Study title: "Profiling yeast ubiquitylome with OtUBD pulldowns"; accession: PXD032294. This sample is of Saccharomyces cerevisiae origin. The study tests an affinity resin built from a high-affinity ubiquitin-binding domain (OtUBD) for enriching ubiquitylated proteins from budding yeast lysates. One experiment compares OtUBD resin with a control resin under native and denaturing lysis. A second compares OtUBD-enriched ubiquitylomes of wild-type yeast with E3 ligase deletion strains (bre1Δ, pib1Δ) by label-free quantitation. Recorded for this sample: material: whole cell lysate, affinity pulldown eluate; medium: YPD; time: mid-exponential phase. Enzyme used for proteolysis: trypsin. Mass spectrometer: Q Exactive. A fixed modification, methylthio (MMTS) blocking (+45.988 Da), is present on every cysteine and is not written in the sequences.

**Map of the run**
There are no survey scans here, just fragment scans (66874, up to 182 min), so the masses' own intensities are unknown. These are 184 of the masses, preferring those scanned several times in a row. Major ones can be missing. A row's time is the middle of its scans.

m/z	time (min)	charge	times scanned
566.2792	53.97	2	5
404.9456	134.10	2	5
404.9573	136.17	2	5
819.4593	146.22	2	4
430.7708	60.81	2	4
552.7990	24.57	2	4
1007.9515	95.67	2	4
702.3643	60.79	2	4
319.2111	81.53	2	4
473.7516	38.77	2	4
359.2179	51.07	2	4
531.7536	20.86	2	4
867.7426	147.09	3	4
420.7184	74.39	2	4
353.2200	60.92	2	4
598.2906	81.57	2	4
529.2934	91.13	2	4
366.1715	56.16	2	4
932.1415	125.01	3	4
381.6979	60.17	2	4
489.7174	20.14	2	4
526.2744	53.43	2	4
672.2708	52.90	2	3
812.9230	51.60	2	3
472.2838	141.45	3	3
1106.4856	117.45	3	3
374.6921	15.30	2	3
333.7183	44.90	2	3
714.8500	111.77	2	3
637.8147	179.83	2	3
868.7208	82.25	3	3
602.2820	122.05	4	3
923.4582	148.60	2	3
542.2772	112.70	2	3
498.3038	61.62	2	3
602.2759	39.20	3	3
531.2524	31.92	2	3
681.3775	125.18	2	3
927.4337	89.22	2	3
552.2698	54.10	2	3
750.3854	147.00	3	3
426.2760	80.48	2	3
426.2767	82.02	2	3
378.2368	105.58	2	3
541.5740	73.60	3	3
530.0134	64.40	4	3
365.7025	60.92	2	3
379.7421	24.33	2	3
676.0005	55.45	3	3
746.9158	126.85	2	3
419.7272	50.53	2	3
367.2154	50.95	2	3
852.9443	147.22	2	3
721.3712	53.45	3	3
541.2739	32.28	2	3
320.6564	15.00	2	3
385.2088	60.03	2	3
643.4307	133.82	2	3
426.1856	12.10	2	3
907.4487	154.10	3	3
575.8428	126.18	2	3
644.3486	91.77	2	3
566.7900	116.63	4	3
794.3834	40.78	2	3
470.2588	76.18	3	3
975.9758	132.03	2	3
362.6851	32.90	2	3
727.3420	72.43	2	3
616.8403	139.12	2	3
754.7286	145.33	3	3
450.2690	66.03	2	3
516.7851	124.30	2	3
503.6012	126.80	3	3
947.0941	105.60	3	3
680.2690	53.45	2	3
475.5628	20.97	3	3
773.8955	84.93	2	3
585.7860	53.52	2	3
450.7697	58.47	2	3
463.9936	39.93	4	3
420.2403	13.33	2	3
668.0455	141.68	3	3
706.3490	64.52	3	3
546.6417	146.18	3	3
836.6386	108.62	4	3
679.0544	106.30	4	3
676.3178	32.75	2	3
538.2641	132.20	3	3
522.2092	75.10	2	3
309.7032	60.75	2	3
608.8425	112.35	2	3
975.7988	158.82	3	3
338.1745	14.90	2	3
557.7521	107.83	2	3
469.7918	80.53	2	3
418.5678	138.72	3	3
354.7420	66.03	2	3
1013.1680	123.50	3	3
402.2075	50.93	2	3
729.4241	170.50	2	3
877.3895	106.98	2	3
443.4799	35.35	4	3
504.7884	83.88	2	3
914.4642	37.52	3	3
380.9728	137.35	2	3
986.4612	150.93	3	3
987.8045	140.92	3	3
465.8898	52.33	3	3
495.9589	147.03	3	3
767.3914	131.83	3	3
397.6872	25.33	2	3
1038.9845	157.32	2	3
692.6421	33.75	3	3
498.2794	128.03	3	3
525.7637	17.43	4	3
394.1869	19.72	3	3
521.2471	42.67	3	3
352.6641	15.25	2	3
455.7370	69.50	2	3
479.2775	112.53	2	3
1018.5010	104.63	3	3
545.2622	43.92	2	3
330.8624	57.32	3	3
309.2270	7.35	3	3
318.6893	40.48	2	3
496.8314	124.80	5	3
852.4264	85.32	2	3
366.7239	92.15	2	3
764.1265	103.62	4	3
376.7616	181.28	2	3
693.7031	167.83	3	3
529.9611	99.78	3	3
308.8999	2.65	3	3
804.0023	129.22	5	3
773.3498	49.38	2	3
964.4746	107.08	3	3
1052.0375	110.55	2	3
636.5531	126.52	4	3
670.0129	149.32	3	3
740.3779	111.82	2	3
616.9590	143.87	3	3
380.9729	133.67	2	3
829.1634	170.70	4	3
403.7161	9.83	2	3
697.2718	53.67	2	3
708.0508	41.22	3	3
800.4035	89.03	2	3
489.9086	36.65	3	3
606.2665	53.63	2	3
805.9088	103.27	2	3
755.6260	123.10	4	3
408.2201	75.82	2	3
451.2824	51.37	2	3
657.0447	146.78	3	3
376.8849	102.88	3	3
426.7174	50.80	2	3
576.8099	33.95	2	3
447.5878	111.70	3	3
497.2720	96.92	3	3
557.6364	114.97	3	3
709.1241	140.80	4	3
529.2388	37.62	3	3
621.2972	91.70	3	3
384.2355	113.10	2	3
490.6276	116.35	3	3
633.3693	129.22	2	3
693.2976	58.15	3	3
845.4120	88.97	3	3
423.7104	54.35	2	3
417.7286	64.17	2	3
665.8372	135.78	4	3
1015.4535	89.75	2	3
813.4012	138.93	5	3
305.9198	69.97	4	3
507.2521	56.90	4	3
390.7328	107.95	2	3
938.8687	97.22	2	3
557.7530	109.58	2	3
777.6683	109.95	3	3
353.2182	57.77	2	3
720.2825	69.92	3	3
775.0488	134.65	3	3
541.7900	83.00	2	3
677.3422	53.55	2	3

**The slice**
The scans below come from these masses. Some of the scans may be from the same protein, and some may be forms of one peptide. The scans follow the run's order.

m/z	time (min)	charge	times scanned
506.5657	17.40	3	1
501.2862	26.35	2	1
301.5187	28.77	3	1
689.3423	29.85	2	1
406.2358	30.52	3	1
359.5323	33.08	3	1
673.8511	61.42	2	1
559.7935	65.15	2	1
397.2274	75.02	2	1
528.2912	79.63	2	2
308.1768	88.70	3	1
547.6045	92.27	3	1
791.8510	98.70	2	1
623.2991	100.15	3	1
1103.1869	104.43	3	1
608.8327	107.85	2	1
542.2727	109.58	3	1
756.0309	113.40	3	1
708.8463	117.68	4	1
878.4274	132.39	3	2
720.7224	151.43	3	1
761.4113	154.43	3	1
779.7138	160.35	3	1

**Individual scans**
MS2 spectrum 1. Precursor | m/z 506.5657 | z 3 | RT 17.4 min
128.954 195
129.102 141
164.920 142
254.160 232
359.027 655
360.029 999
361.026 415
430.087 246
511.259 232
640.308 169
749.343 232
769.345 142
Identified fragments:
- y1-H2O, 129.102
- b2, 254.160
- b4, 511.259
- b5, 640.308
- y7, 749.343
- b6, 769.345
Putative peptide: RPQEEESDNNATK (0.90)
From: NAD-dependent protein deacetylase HST1 (HST1, P53685)

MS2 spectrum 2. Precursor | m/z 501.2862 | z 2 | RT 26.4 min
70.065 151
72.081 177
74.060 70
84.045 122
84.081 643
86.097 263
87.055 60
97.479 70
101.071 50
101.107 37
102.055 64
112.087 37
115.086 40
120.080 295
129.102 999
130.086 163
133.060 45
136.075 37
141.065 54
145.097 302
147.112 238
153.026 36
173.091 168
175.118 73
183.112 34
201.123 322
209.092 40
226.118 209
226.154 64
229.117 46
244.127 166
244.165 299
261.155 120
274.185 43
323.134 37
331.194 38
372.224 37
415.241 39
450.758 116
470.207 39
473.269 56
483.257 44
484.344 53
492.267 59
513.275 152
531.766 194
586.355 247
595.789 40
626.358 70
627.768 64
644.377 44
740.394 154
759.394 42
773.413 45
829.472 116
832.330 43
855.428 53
Identified fragments:
- imm(P), 70.065
- a1, 74.060
- imm(Q-NH3), 84.045
- imm(K-NH3), 84.081
- imm(L/I), 86.097
- imm(Q), 101.071
- imm(K), 101.107
- y1-H2O, 129.102
- y1-NH3, 130.086
- a2, 145.097
- y1, 147.112
- b2, 173.091
- y2-H2O, 226.154
- y2, 244.165
- y3, 372.224
- y7 2+, 415.241
- y8 2+, 450.758
- y4, 473.269
- y5, 586.355
- b7-H2O, 740.394
- y7, 829.472
Putative peptide: TADKLTQPK (0.99)
From: Cytoplasmic tRNA 2-thiolation protein 2 (NCS2, P53923)

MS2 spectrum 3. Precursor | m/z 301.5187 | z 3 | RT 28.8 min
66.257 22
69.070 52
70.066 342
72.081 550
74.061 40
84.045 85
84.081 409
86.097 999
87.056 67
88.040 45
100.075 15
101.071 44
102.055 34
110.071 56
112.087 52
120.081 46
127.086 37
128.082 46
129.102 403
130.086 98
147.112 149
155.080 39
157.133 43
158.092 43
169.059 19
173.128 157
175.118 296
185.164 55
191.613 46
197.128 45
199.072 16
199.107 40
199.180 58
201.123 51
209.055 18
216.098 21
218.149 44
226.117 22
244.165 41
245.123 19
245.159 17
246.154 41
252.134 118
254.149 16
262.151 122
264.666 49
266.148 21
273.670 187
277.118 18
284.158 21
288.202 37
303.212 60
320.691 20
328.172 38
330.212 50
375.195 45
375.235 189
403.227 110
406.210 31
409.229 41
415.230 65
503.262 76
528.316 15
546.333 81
Identified fragments:
- imm(Q-NH3), 84.045
- imm(K-NH3), 84.081
- imm(L/I), 86.097
- imm(Q), 101.071
- imm(R-NH3), 112.087
- b2-H2O 2+, 120.081
- y1-NH3, 158.092
- y1, 175.118
- y2-NH3, 245.123
- y2, 262.151
- b5 2+, 264.666
- y3, 375.235
- b4, 415.230
- b5, 528.316
Putative peptide: KQSAIISR (0.95)
From: E3 ubiquitin-protein ligase HUL5 (HUL5, P53119)

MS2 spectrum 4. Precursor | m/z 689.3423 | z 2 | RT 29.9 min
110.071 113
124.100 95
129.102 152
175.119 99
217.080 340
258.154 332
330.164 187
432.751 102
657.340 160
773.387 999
Identified fragments:
- y1, 175.119
- b2, 217.080
- y2-H2O, 258.154
- b3, 330.164
- precursor-CH4SO 2+, 657.340
- y7, 773.387
Putative peptide: SELM[Oxidation]KPNAQSTR (0.90)
From: SED5-binding protein 3 (SFB3, P38810)

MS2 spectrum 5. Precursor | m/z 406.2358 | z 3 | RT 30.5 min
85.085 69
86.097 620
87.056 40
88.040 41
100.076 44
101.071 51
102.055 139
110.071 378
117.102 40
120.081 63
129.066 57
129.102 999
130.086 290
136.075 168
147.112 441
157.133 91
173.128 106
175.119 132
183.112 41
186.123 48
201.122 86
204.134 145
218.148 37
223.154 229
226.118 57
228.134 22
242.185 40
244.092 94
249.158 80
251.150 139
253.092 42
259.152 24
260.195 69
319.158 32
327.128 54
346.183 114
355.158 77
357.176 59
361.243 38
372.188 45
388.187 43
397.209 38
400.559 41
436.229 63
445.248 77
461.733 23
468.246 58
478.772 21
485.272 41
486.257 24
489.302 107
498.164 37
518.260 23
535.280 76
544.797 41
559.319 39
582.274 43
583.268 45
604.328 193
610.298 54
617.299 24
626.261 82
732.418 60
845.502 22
Identified fragments:
- imm(L/I), 86.097
- imm(N), 87.056
- imm(D), 88.040
- imm(E), 102.055
- y1-H2O, 129.102
- y1-NH3, 130.086
- y1, 147.112
- b2-NH3, 226.118
- y2-H2O, 242.185
- internal DGA, 244.092
- y2, 260.195
- b3-NH3, 355.158
- internal NEL, 357.176
- y3, 361.243
- b3, 372.188
- precursor-NH3 3+, 400.559
- b4-NH3, 468.246
- y9-H2O 2+, 478.772
- b4, 485.272
- internal ELKD, 486.257
- y5, 489.302
- y10 2+, 544.797
- y6, 604.328
- y7, 732.418
- y8, 845.502
Putative peptide: KNELKDGATIK (0.99)
From: DNA-directed RNA polymerase I subunit RPA12 (RPA12, P32529)

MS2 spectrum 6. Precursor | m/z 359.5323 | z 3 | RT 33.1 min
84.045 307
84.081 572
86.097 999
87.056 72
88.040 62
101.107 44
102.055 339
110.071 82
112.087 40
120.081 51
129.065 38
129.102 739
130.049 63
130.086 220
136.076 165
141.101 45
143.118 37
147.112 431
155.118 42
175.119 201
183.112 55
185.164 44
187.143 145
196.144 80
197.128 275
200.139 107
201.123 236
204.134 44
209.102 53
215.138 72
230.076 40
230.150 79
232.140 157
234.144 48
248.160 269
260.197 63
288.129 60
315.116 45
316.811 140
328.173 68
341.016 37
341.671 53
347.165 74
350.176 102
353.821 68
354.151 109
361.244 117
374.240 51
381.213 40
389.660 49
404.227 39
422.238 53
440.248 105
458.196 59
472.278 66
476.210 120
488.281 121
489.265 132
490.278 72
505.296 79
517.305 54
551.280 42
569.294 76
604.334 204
Identified fragments:
- imm(E-H2O), 84.045
- imm(K-NH3), 84.081
- imm(L/I), 86.097
- imm(K), 101.107
- a1, 102.055
- y1-H2O, 129.102
- y1-NH3, 130.086
- y1, 147.112
- a2, 215.138
- y2-H2O, 230.150
- y2, 248.160
- y3, 361.244
- b4-H2O, 440.248
- y4-H2O, 472.278
- y4, 490.278
- b5-H2O, 569.294
Putative peptide: ELKSEEITK (0.99)
From: 2-isopropylmalate synthase 2, mitochondrial (LEU9, Q12166)

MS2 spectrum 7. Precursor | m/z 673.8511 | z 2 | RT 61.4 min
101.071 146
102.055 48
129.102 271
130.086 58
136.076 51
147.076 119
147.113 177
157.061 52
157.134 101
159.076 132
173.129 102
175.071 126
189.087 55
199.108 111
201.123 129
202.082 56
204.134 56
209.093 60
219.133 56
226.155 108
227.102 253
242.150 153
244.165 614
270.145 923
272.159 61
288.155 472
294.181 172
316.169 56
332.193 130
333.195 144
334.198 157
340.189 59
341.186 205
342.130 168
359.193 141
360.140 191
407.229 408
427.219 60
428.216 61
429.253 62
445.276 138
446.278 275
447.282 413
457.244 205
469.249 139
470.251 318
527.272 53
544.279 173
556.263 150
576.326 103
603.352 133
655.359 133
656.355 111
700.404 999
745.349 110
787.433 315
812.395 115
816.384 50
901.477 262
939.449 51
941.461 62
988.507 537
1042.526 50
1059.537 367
Identified fragments:
- y1-H2O, 129.102
- y1-NH3, 130.086
- imm(Y), 136.076
- a2, 147.076
- y1, 147.113
- b2-H2O, 157.061
- internal AS, 159.076
- internal SL-CO, 173.129
- b2, 175.071
- internal SL, 201.123
- internal SN, 202.082
- y2-H2O, 226.155
- y2, 244.165
- b3-H2O, 270.145
- internal SLA, 272.159
- b3, 288.155
- internal PPV, 294.181
- b4-H2O, 341.186
- b4, 359.193
- y3, 407.229
- b5-H2O, 428.216
- internal PPVY, 457.244
- y5, 603.352
- y6, 700.404
- y7, 787.433
- y8, 901.477
- y9, 988.507
- y10-NH3, 1042.526
- y10, 1059.537
Putative peptide: SSLASNSPPVYPK (0.99)
From: Uncharacterized ABC transporter ATP-binding protein YDR061W (YDR061W, Q12298)

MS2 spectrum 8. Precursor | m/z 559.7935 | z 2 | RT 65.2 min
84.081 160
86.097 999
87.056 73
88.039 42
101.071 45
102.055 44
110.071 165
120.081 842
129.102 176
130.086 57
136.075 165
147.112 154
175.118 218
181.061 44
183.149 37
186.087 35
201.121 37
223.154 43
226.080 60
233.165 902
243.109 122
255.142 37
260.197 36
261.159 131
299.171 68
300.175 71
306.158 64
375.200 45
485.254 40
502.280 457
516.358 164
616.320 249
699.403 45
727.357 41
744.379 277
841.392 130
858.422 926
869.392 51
Identified fragments:
- imm(L/I), 86.097
- imm(N), 87.056
- imm(Q), 101.071
- imm(F), 120.081
- y1, 175.118
- a2, 233.165
- internal NQ, 243.109
- b2, 261.159
- y2, 306.158
- b3, 375.200
- b4-H2O, 485.254
- y4, 502.280
- y5, 616.320
- y6-NH3, 727.357
- y6, 744.379
- y7-NH3, 841.392
- y7, 858.422
Putative peptide: FINQNPVMR (0.99)
From: SED5-binding protein 3 (SFB3, P38810)

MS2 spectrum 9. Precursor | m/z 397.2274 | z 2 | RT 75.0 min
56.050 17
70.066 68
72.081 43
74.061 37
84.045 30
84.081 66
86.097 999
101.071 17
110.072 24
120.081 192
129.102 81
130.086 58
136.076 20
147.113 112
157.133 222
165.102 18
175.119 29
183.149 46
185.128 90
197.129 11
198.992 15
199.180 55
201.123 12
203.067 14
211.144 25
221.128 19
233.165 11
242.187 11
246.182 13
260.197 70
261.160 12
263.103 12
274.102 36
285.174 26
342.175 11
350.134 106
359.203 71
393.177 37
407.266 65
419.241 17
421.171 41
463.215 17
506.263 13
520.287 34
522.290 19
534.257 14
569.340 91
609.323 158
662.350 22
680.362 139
Identified fragments:
- imm(K-NH3), 84.081
- imm(L/I), 86.097
- imm(F), 120.081
- y1-H2O, 129.102
- y1-NH3, 130.086
- y1, 147.113
- a2, 157.133
- b2, 185.128
- internal SD, 203.067
- internal FL-CO, 233.165
- y2-H2O, 242.187
- y2, 260.197
- internal FL, 261.160
- internal DF, 263.103
- internal ASD, 274.102
- internal SDF, 350.134
- y3, 407.266
- internal ASDF, 421.171
- a5, 506.263
- y4, 522.290
- b5, 534.257
- y5, 609.323
- y6-H2O, 662.350
- y6, 680.362
Putative peptide: LASDFLK (0.99)
From: SED5-binding protein 3 (SFB3, P38810)

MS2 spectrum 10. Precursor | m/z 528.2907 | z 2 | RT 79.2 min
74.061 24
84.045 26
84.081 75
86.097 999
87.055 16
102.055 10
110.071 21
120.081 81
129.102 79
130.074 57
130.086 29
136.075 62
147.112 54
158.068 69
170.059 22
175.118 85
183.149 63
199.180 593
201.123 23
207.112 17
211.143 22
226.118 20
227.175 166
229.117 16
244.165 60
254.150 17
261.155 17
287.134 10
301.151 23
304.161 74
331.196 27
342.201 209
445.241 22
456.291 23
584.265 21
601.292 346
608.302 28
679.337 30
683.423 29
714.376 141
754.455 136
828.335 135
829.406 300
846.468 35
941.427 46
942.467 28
Identified fragments:
- imm(E-H2O), 84.045
- imm(L/I), 86.097
- imm(E), 102.055
- y1, 175.118
- internal LP-CO, 183.149
- a2, 199.180
- internal ID-CO, 201.123
- internal LP, 211.143
- b2, 227.175
- internal ID, 229.117
- y2-NH3, 287.134
- y5 2+, 301.151
- y2, 304.161
- b3, 342.201
- y5-NH3, 584.265
- y5, 601.292
- y6, 714.376
- y7, 829.406
Putative peptide: LIDLPAEER (0.99)
From: 1,3-beta-glucan synthase component GSC2 (GSC2, P40989)
Further peaks fit a co-eluting peptide: ILCAYNSPK, charge 2, m/z 527.76; its peaks: y1 147.112, y2 244.165, y3 331.196, y4 445.241, y5 608.302, y6 679.337, y7 828.335

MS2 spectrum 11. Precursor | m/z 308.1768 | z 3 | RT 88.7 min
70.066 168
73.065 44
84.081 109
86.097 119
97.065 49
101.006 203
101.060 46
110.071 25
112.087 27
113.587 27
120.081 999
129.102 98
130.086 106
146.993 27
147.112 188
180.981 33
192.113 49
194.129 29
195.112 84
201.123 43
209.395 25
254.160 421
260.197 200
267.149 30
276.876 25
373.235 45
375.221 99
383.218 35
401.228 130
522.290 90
Identified fragments:
- imm(P), 70.066
- imm(K-NH3), 84.081
- imm(L/I), 86.097
- imm(R-NH3), 112.087
- imm(F), 120.081
- y1-H2O, 129.102
- y1-NH3, 130.086
- y1, 147.112
- b3-H2O 2+, 192.113
- b2, 254.160
- y2, 260.197
- a3, 373.235
- y3, 375.221
- b3-H2O, 383.218
- b3, 401.228
- y4, 522.290
Putative peptide: RPFFDLK (0.99)
From: NuA3 HAT complex component PDP3 (PDP3, Q06188)

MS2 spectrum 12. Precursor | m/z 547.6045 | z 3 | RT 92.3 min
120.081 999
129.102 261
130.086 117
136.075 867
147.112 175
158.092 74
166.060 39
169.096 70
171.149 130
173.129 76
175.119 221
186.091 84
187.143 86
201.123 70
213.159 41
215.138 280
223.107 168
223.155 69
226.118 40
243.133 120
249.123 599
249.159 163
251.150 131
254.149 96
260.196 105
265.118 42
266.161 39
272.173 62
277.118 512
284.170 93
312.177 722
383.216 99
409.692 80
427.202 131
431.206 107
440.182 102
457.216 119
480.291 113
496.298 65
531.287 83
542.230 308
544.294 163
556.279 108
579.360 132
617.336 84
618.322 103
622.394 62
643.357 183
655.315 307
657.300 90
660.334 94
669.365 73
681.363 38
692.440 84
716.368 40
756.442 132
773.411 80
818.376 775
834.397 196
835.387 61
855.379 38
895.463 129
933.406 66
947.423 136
Identified fragments:
- y1-H2O, 129.102
- y1-NH3, 130.086
- imm(Y), 136.075
- y1, 147.112
- a2, 215.138
- b2, 243.133
- y2-H2O, 266.161
- y2, 284.170
- y3, 431.206
- y4-CH4SO, 480.291
- y4, 544.294
- y5-CH4SO, 579.360
- y5, 643.357
- y6-CH4SO, 692.440
- y6, 756.442
Putative peptide: IESYDNYLVIM[Oxidation]HK (0.99)
From: SED5-binding protein 3 (SFB3, P38810)

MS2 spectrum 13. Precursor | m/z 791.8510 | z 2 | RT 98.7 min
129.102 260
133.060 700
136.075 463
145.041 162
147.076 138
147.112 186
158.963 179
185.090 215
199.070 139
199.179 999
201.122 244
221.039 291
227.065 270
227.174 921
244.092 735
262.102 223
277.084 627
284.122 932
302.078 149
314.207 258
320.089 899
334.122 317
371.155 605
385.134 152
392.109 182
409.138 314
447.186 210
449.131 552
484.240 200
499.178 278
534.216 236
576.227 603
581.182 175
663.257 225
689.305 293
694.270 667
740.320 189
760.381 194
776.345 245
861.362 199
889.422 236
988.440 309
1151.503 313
Identified fragments:
- y1, 133.060
- imm(Y), 136.075
- a2, 199.179
- b2, 227.174
- y2-H2O, 244.092
- y2, 262.102
- internal PGE, 284.122
- b3, 314.207
- internal GDM[Oxidation], 320.089
- internal SPGE, 371.155
- y3-NH3, 392.109
- y3, 409.138
- internal PGEY, 447.186
- internal GDM[Oxidation]E, 449.131
- internal PGEYE, 576.227
- y5, 581.182
- y6, 694.270
- b7, 760.381
- b8, 889.422
Putative peptide: LISPGEYEIGDM[Oxidation]EN (0.99)
From: Uncharacterized ABC transporter ATP-binding protein YDR061W (YDR061W, Q12298)

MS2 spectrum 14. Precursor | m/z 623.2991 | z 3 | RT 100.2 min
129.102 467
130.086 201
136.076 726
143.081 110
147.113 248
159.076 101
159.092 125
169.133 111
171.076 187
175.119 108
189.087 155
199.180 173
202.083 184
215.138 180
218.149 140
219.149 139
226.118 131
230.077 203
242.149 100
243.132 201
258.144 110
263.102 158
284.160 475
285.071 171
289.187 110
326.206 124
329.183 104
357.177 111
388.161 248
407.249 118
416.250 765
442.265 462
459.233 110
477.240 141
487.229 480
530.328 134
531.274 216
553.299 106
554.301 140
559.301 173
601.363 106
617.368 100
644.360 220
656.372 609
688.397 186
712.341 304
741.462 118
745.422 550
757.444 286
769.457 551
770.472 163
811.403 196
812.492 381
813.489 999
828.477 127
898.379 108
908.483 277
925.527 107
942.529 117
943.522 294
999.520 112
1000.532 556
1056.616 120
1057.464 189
Identified fragments:
- y1-H2O, 129.102
- y1-NH3, 130.086
- imm(Y), 136.076
- y1, 147.113
- y2, 218.149
- y3, 289.187
- internal GSAL, 329.183
- b3, 388.161
- a4, 459.233
- b4, 487.229
- y5, 530.328
- y6, 601.363
- y7, 688.397
- b6, 712.341
- y8, 745.422
- b7, 811.403
- y9, 908.483
Putative peptide: YSHVPQVCYGSALQAAK (0.99)
From: SED5-binding protein 3 (SFB3, P38810)

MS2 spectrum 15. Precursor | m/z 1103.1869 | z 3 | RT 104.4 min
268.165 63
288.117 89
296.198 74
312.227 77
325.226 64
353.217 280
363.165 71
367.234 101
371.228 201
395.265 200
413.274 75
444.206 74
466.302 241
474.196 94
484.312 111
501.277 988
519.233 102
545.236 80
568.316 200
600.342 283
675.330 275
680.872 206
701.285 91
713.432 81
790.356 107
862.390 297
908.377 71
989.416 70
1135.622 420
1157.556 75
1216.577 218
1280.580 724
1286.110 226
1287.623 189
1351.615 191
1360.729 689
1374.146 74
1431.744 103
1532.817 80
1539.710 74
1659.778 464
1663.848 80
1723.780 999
Identified fragments:
- internal ASE, 288.117
- b4, 363.165
- b5-H2O, 474.196
- y4, 501.277
- b6-H2O, 545.236
- y10 2+, 568.316
- y5, 600.342
- y12 2+, 680.872
- y6, 713.432
- y10, 1135.622
- y23 2+, 1286.110
- y12, 1360.729
- y13, 1431.744
- y14, 1532.817
- y15, 1663.848
Putative peptide: FGASEASSPYGQSM[Oxidation]LDMTAPQPTSHIVPTQR (0.75); alternatively FGASEASSPYGQSMLDM[Oxidation]TAPQPTSHIVPTQR (0.15)
The site of the modification is ambiguous.
From: SED5-binding protein 3 (SFB3, P38810)

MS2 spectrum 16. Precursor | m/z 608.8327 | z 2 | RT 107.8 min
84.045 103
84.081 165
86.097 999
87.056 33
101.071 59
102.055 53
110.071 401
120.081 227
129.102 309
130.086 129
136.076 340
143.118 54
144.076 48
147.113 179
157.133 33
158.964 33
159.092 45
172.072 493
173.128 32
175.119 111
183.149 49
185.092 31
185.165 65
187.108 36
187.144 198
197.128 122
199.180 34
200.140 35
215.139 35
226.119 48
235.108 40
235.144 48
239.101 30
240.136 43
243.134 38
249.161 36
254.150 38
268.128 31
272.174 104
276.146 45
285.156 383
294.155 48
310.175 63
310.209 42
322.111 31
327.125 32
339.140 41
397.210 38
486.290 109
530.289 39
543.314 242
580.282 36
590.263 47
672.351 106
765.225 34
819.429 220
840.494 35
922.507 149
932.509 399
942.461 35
Identified fragments:
- imm(E-H2O), 84.045
- imm(K-NH3), 84.081
- imm(L/I), 86.097
- a1, 87.056
- imm(E), 102.055
- imm(F), 120.081
- y1-H2O, 129.102
- y1-NH3, 130.086
- a2, 144.076
- y1, 147.113
- b2, 172.072
- internal IE-CO, 215.139
- internal IE, 243.134
- b3-NH3, 268.128
- b3, 285.156
- internal EGPI, 397.210
- y4, 486.290
- y5, 543.314
- y6, 672.351
- y7, 819.429
- y8, 932.509
Putative peptide: NGILFEGPIEK (0.99)
From: Uncharacterized ABC transporter ATP-binding protein YDR061W (YDR061W, Q12298)

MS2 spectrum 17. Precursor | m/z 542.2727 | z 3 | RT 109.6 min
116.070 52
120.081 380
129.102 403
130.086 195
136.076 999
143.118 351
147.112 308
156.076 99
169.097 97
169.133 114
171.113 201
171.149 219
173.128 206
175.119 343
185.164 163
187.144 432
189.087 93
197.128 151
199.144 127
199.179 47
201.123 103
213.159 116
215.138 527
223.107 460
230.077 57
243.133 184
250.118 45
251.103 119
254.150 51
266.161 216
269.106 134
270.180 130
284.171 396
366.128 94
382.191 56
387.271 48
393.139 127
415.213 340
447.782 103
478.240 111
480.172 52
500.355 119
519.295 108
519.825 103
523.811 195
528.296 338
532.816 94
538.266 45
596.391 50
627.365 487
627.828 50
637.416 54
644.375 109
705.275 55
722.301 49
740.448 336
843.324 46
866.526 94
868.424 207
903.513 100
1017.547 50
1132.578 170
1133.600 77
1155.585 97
Relative to scan 12, the neutral mass is about 16.00 Da lighter. Recurring here: scan 12's b2, y1 and y2. Shifted by that mass: that scan's y3 to 415.213, y4 to 528.296, y5 to 627.365, y6 to 740.448.
Identified fragments:
- y1-H2O, 129.102
- y1-NH3, 130.086
- imm(Y), 136.076
- y1, 147.112
- a2, 215.138
- b2, 243.133
- y2-H2O, 266.161
- y2, 284.171
- internal SYD, 366.128
- internal IMH, 382.191
- internal YDN, 393.139
- y3, 415.213
- internal SYDN, 480.172
- y4, 528.296
- y5, 627.365
- b6-NH3, 705.275
- b6, 722.301
- y6, 740.448
- y7, 903.513
- y8, 1017.547
- y9, 1132.578
Putative peptide: IESYDNYLVIMHK (0.99)
From: SED5-binding protein 3 (SFB3, P38810)

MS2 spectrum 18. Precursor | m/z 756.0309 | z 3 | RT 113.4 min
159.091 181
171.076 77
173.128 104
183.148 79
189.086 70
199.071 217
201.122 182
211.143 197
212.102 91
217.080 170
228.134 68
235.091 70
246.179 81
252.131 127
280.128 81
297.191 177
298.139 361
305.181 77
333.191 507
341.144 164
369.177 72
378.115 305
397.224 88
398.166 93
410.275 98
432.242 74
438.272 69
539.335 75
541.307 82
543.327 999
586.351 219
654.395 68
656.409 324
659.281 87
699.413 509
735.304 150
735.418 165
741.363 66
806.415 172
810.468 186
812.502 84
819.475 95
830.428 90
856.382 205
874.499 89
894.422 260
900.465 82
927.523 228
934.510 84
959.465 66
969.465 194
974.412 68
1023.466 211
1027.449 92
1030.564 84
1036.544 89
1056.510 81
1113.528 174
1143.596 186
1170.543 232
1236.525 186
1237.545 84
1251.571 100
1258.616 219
Identified fragments:
- imm(W), 159.091
- a2, 189.086
- b2-H2O, 199.071
- b2, 217.080
- b3-H2O, 298.139
- y2, 333.191
- b4-H2O, 369.177
- internal PIW, 397.224
- y4, 543.327
- y5, 656.409
- y6, 819.475
- b9, 974.412
- b10-H2O, 1027.449
Putative peptide: ESVATGYHEASSNNYLPIWK (0.90)
From: Uncharacterized ABC transporter ATP-binding protein YDR061W (YDR061W, Q12298)

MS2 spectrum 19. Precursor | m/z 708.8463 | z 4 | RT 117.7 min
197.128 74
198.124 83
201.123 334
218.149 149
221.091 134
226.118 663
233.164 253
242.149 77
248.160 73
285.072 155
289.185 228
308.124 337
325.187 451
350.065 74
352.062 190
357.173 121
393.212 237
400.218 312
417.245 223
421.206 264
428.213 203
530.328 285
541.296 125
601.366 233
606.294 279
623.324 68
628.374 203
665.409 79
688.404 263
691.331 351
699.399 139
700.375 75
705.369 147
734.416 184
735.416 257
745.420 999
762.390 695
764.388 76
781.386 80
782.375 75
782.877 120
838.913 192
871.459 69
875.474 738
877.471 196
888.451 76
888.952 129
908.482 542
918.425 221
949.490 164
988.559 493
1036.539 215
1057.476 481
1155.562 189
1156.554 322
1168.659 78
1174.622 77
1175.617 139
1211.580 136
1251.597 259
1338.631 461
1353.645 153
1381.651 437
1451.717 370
Relative to scan 14, this peptide measures about 964.48 Da heavier. The peaks in common include scan 14's y2, y3, y5, y6, y7, y8 and y9. Shifted by that mass: that scan's b4 to 1451.717 (b13 here).
Identified fragments:
- b2, 201.123
- y2, 218.149
- y3, 289.185
- internal SGY, 308.124
- internal VPQ, 325.187
- a4, 393.212
- y4-NH3, 400.218
- y4, 417.245
- b4, 421.206
- y5, 530.328
- y6, 601.366
- y7, 688.404
- y13 2+, 691.331
- y8, 745.420
- b15 2+, 838.913
- b16 2+, 888.451
- b16 2+ iso1, 888.952
- y9, 908.482
- y10, 1057.476
- y11, 1156.554
- y13, 1381.651
- b13, 1451.717
Putative peptide: ISGYISTDKYSHVPQVCYGSALQAAK (0.99)
From: SED5-binding protein 3 (SFB3, P38810)

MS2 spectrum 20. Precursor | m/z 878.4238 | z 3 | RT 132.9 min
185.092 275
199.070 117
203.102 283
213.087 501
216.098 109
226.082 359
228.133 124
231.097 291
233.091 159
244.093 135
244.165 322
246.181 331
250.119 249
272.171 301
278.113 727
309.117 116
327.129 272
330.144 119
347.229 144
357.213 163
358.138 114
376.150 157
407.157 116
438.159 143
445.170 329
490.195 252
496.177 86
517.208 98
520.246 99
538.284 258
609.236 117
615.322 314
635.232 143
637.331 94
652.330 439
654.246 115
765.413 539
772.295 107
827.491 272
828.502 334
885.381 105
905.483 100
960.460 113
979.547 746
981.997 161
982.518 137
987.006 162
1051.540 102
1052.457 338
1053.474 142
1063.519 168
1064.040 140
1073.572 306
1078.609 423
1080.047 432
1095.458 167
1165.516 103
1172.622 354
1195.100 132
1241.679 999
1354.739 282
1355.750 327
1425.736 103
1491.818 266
Identified fragments:
- a2, 203.102
- b2-H2O, 213.087
- internal NE-CO, 216.098
- internal NE-H2O, 226.082
- internal LN, 228.133
- b2, 231.097
- internal NE, 244.093
- y2, 246.181
- internal YN-CO, 250.119
- internal YN, 278.113
- y3-H2O, 357.213
- b3-H2O, 376.150
- internal NYE, 407.157
- b4-H2O, 490.195
- y4, 538.284
- y5, 652.330
- b5-NH3, 654.246
- y6, 765.413
- y8, 979.547
- y16 2+, 981.997
- y17 2+, 1063.519
- y9, 1078.609
- y10, 1241.679
- y11, 1354.739
- y11 iso1, 1355.750
- y12, 1491.818
Putative peptide: ETYNYNNNEHIYVTLLNYEVK (0.99)
From: 2-isopropylmalate synthase 2, mitochondrial (LEU9, Q12166)

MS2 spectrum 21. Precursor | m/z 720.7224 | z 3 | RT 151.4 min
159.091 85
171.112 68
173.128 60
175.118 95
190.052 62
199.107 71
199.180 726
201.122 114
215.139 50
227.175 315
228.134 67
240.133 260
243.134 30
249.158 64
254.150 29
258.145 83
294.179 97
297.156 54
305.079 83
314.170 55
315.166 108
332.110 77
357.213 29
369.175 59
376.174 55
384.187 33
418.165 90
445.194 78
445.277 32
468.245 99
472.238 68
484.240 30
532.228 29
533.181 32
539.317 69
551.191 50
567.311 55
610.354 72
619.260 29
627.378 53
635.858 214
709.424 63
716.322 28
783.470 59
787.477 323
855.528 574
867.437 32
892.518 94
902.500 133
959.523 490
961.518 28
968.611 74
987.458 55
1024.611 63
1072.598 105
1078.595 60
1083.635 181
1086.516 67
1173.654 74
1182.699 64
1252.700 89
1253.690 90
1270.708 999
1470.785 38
Identified fragments:
- internal IG, 171.112
- internal SL-CO, 173.128
- y1, 175.118
- internal PT, 199.107
- a2, 199.180
- internal SL, 201.122
- internal TI, 215.139
- b2, 227.175
- internal LN, 228.134
- internal SLN-H2O, 297.156
- internal SLN, 315.166
- b3, 376.174
- b4-H2O, 445.194
- internal PTIGN[Deamidated], 484.240
- y12 2+, 635.858
- y7, 787.477
- y8, 902.500
- y9, 959.523
- y10, 1072.598
- y11, 1173.654
- y12-H2O, 1252.700
- y12-NH3, 1253.690
- y12, 1270.708
Putative peptide: IICSLNSLPTIGN[Deamidated]GNLSLKR (0.90)
From: SED5-binding protein 3 (SFB3, P38810)

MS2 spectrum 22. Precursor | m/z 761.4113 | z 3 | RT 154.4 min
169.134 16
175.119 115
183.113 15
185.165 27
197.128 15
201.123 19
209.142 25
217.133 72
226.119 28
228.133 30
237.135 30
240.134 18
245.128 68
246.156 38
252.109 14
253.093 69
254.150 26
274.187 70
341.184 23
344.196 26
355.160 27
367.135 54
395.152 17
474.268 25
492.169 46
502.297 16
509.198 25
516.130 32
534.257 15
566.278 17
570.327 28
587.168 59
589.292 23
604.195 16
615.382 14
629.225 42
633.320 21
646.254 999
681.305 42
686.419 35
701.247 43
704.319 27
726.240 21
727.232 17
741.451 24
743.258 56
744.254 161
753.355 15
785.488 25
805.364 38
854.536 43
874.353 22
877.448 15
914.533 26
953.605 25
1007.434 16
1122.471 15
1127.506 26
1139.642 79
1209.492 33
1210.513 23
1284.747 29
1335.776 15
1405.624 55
Identified fragments:
- y1, 175.119
- y2, 274.187
- y4, 502.297
- y10 2+, 570.327
- y5, 615.382
- y6, 686.419
- y7, 785.488
- y8, 914.533
- y10, 1139.642
Putative peptide: ESGIDGALVVTTPQEVALLDVR (0.90)
From: Cytosolic Fe-S cluster assembly factor NBP35 (NBP35, P52920)

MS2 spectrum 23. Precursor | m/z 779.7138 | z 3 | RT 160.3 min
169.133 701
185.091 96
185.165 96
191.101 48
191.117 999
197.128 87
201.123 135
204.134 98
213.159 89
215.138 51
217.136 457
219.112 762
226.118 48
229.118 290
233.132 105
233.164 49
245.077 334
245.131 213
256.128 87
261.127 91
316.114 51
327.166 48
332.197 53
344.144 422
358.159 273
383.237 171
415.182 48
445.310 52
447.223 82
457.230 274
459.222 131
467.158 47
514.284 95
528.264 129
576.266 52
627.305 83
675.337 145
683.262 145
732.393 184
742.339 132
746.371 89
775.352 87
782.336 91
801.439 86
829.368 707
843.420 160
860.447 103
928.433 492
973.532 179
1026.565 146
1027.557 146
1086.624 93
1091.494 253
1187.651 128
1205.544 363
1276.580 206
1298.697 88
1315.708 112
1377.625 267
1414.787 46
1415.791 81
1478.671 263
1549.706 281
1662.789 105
Identified fragments:
- internal VI-CO, 185.165
- a2, 191.117
- internal ID-CO, 201.123
- internal VI, 213.159
- b2, 219.112
- internal ID, 229.118
- internal DE, 245.077
- b3, 332.197
- internal DEV, 344.144
- internal IDE, 358.159
- y3, 383.237
- y7 2+, 415.182
- b4, 447.223
- internal IDEV, 457.230
- b5, 576.266
- y5, 627.305
- b6, 675.337
- y6, 742.339
- y14 2+, 775.352
- y7, 829.368
- y8, 928.433
- y9, 1091.494
- y10, 1205.544
- y11, 1276.580
- y12, 1377.625
- y13, 1478.671
- y14, 1549.706
- y15, 1662.789
Putative peptide: AFIDEVIATTANYVSDEDHVK (0.99)
From: E3 ubiquitin-protein ligase HUL5 (HUL5, P53119)

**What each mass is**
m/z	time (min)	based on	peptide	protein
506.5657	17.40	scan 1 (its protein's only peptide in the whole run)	RPQEEESDNNATK	HST1 (rests on one peptide)
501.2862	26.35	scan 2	TADKLTQPK	NCS2
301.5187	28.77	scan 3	KQSAIISR	HUL5
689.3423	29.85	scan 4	SELM[Oxidation]KPNAQSTR	SFB3
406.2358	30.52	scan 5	KNELKDGATIK	RPA12
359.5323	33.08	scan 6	ELKSEEITK	LEU9
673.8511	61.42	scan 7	SSLASNSPPVYPK	YDR061W
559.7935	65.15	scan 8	FINQNPVMR	SFB3
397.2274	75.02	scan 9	LASDFLK	SFB3
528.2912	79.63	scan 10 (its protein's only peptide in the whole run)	LIDLPAEER	GSC2 (rests on one peptide)
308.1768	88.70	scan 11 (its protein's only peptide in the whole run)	RPFFDLK	PDP3 (rests on one peptide)
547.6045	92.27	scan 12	IESYDNYLVIM[Oxidation]HK	SFB3
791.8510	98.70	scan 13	LISPGEYEIGDM[Oxidation]EN	YDR061W
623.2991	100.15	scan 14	YSHVPQVCYGSALQAAK	SFB3
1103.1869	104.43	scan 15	FGASEASSPYGQSM[Oxidation]LDMTAPQPTSHIVPTQR (site uncertain)	SFB3
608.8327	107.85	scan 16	NGILFEGPIEK	YDR061W
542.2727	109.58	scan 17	IESYDNYLVIMHK	SFB3
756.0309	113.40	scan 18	ESVATGYHEASSNNYLPIWK	YDR061W
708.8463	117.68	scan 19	ISGYISTDKYSHVPQVCYGSALQAAK	SFB3
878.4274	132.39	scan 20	ETYNYNNNEHIYVTLLNYEVK	LEU9
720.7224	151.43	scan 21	IICSLNSLPTIGN[Deamidated]GNLSLKR	SFB3
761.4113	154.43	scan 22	ESGIDGALVVTTPQEVALLDVR	NBP35
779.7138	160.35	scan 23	AFIDEVIATTANYVSDEDHVK	HUL5

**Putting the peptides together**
- Scans 3 and 23: 2 peptides of E3 ubiquitin-protein ligase HUL5 (HUL5, P53119). These scans cover residues 273-293 and 553-560 of its 910 residues.
- Scans 4, 8, 9, 12, 14, 15, 17, 19 and 21: 8 peptides of SED5-binding protein 3 (SFB3, P38810). These scans cover residues 98-128, 396-421, 435-454, 472-478, 630-638, 702-713 and 887-899 of its 929 residues.
- Scans 6 and 20: 2 peptides of 2-isopropylmalate synthase 2, mitochondrial (LEU9, Q12166). These scans cover residues 455-463 and 467-487 of its 604 residues.
- Scans 7, 13, 16 and 18: 4 peptides of Uncharacterized ABC transporter ATP-binding protein YDR061W (YDR061W, Q12298). These scans cover residues 17-29, 242-252, 408-427 and 526-539 of its 539 residues.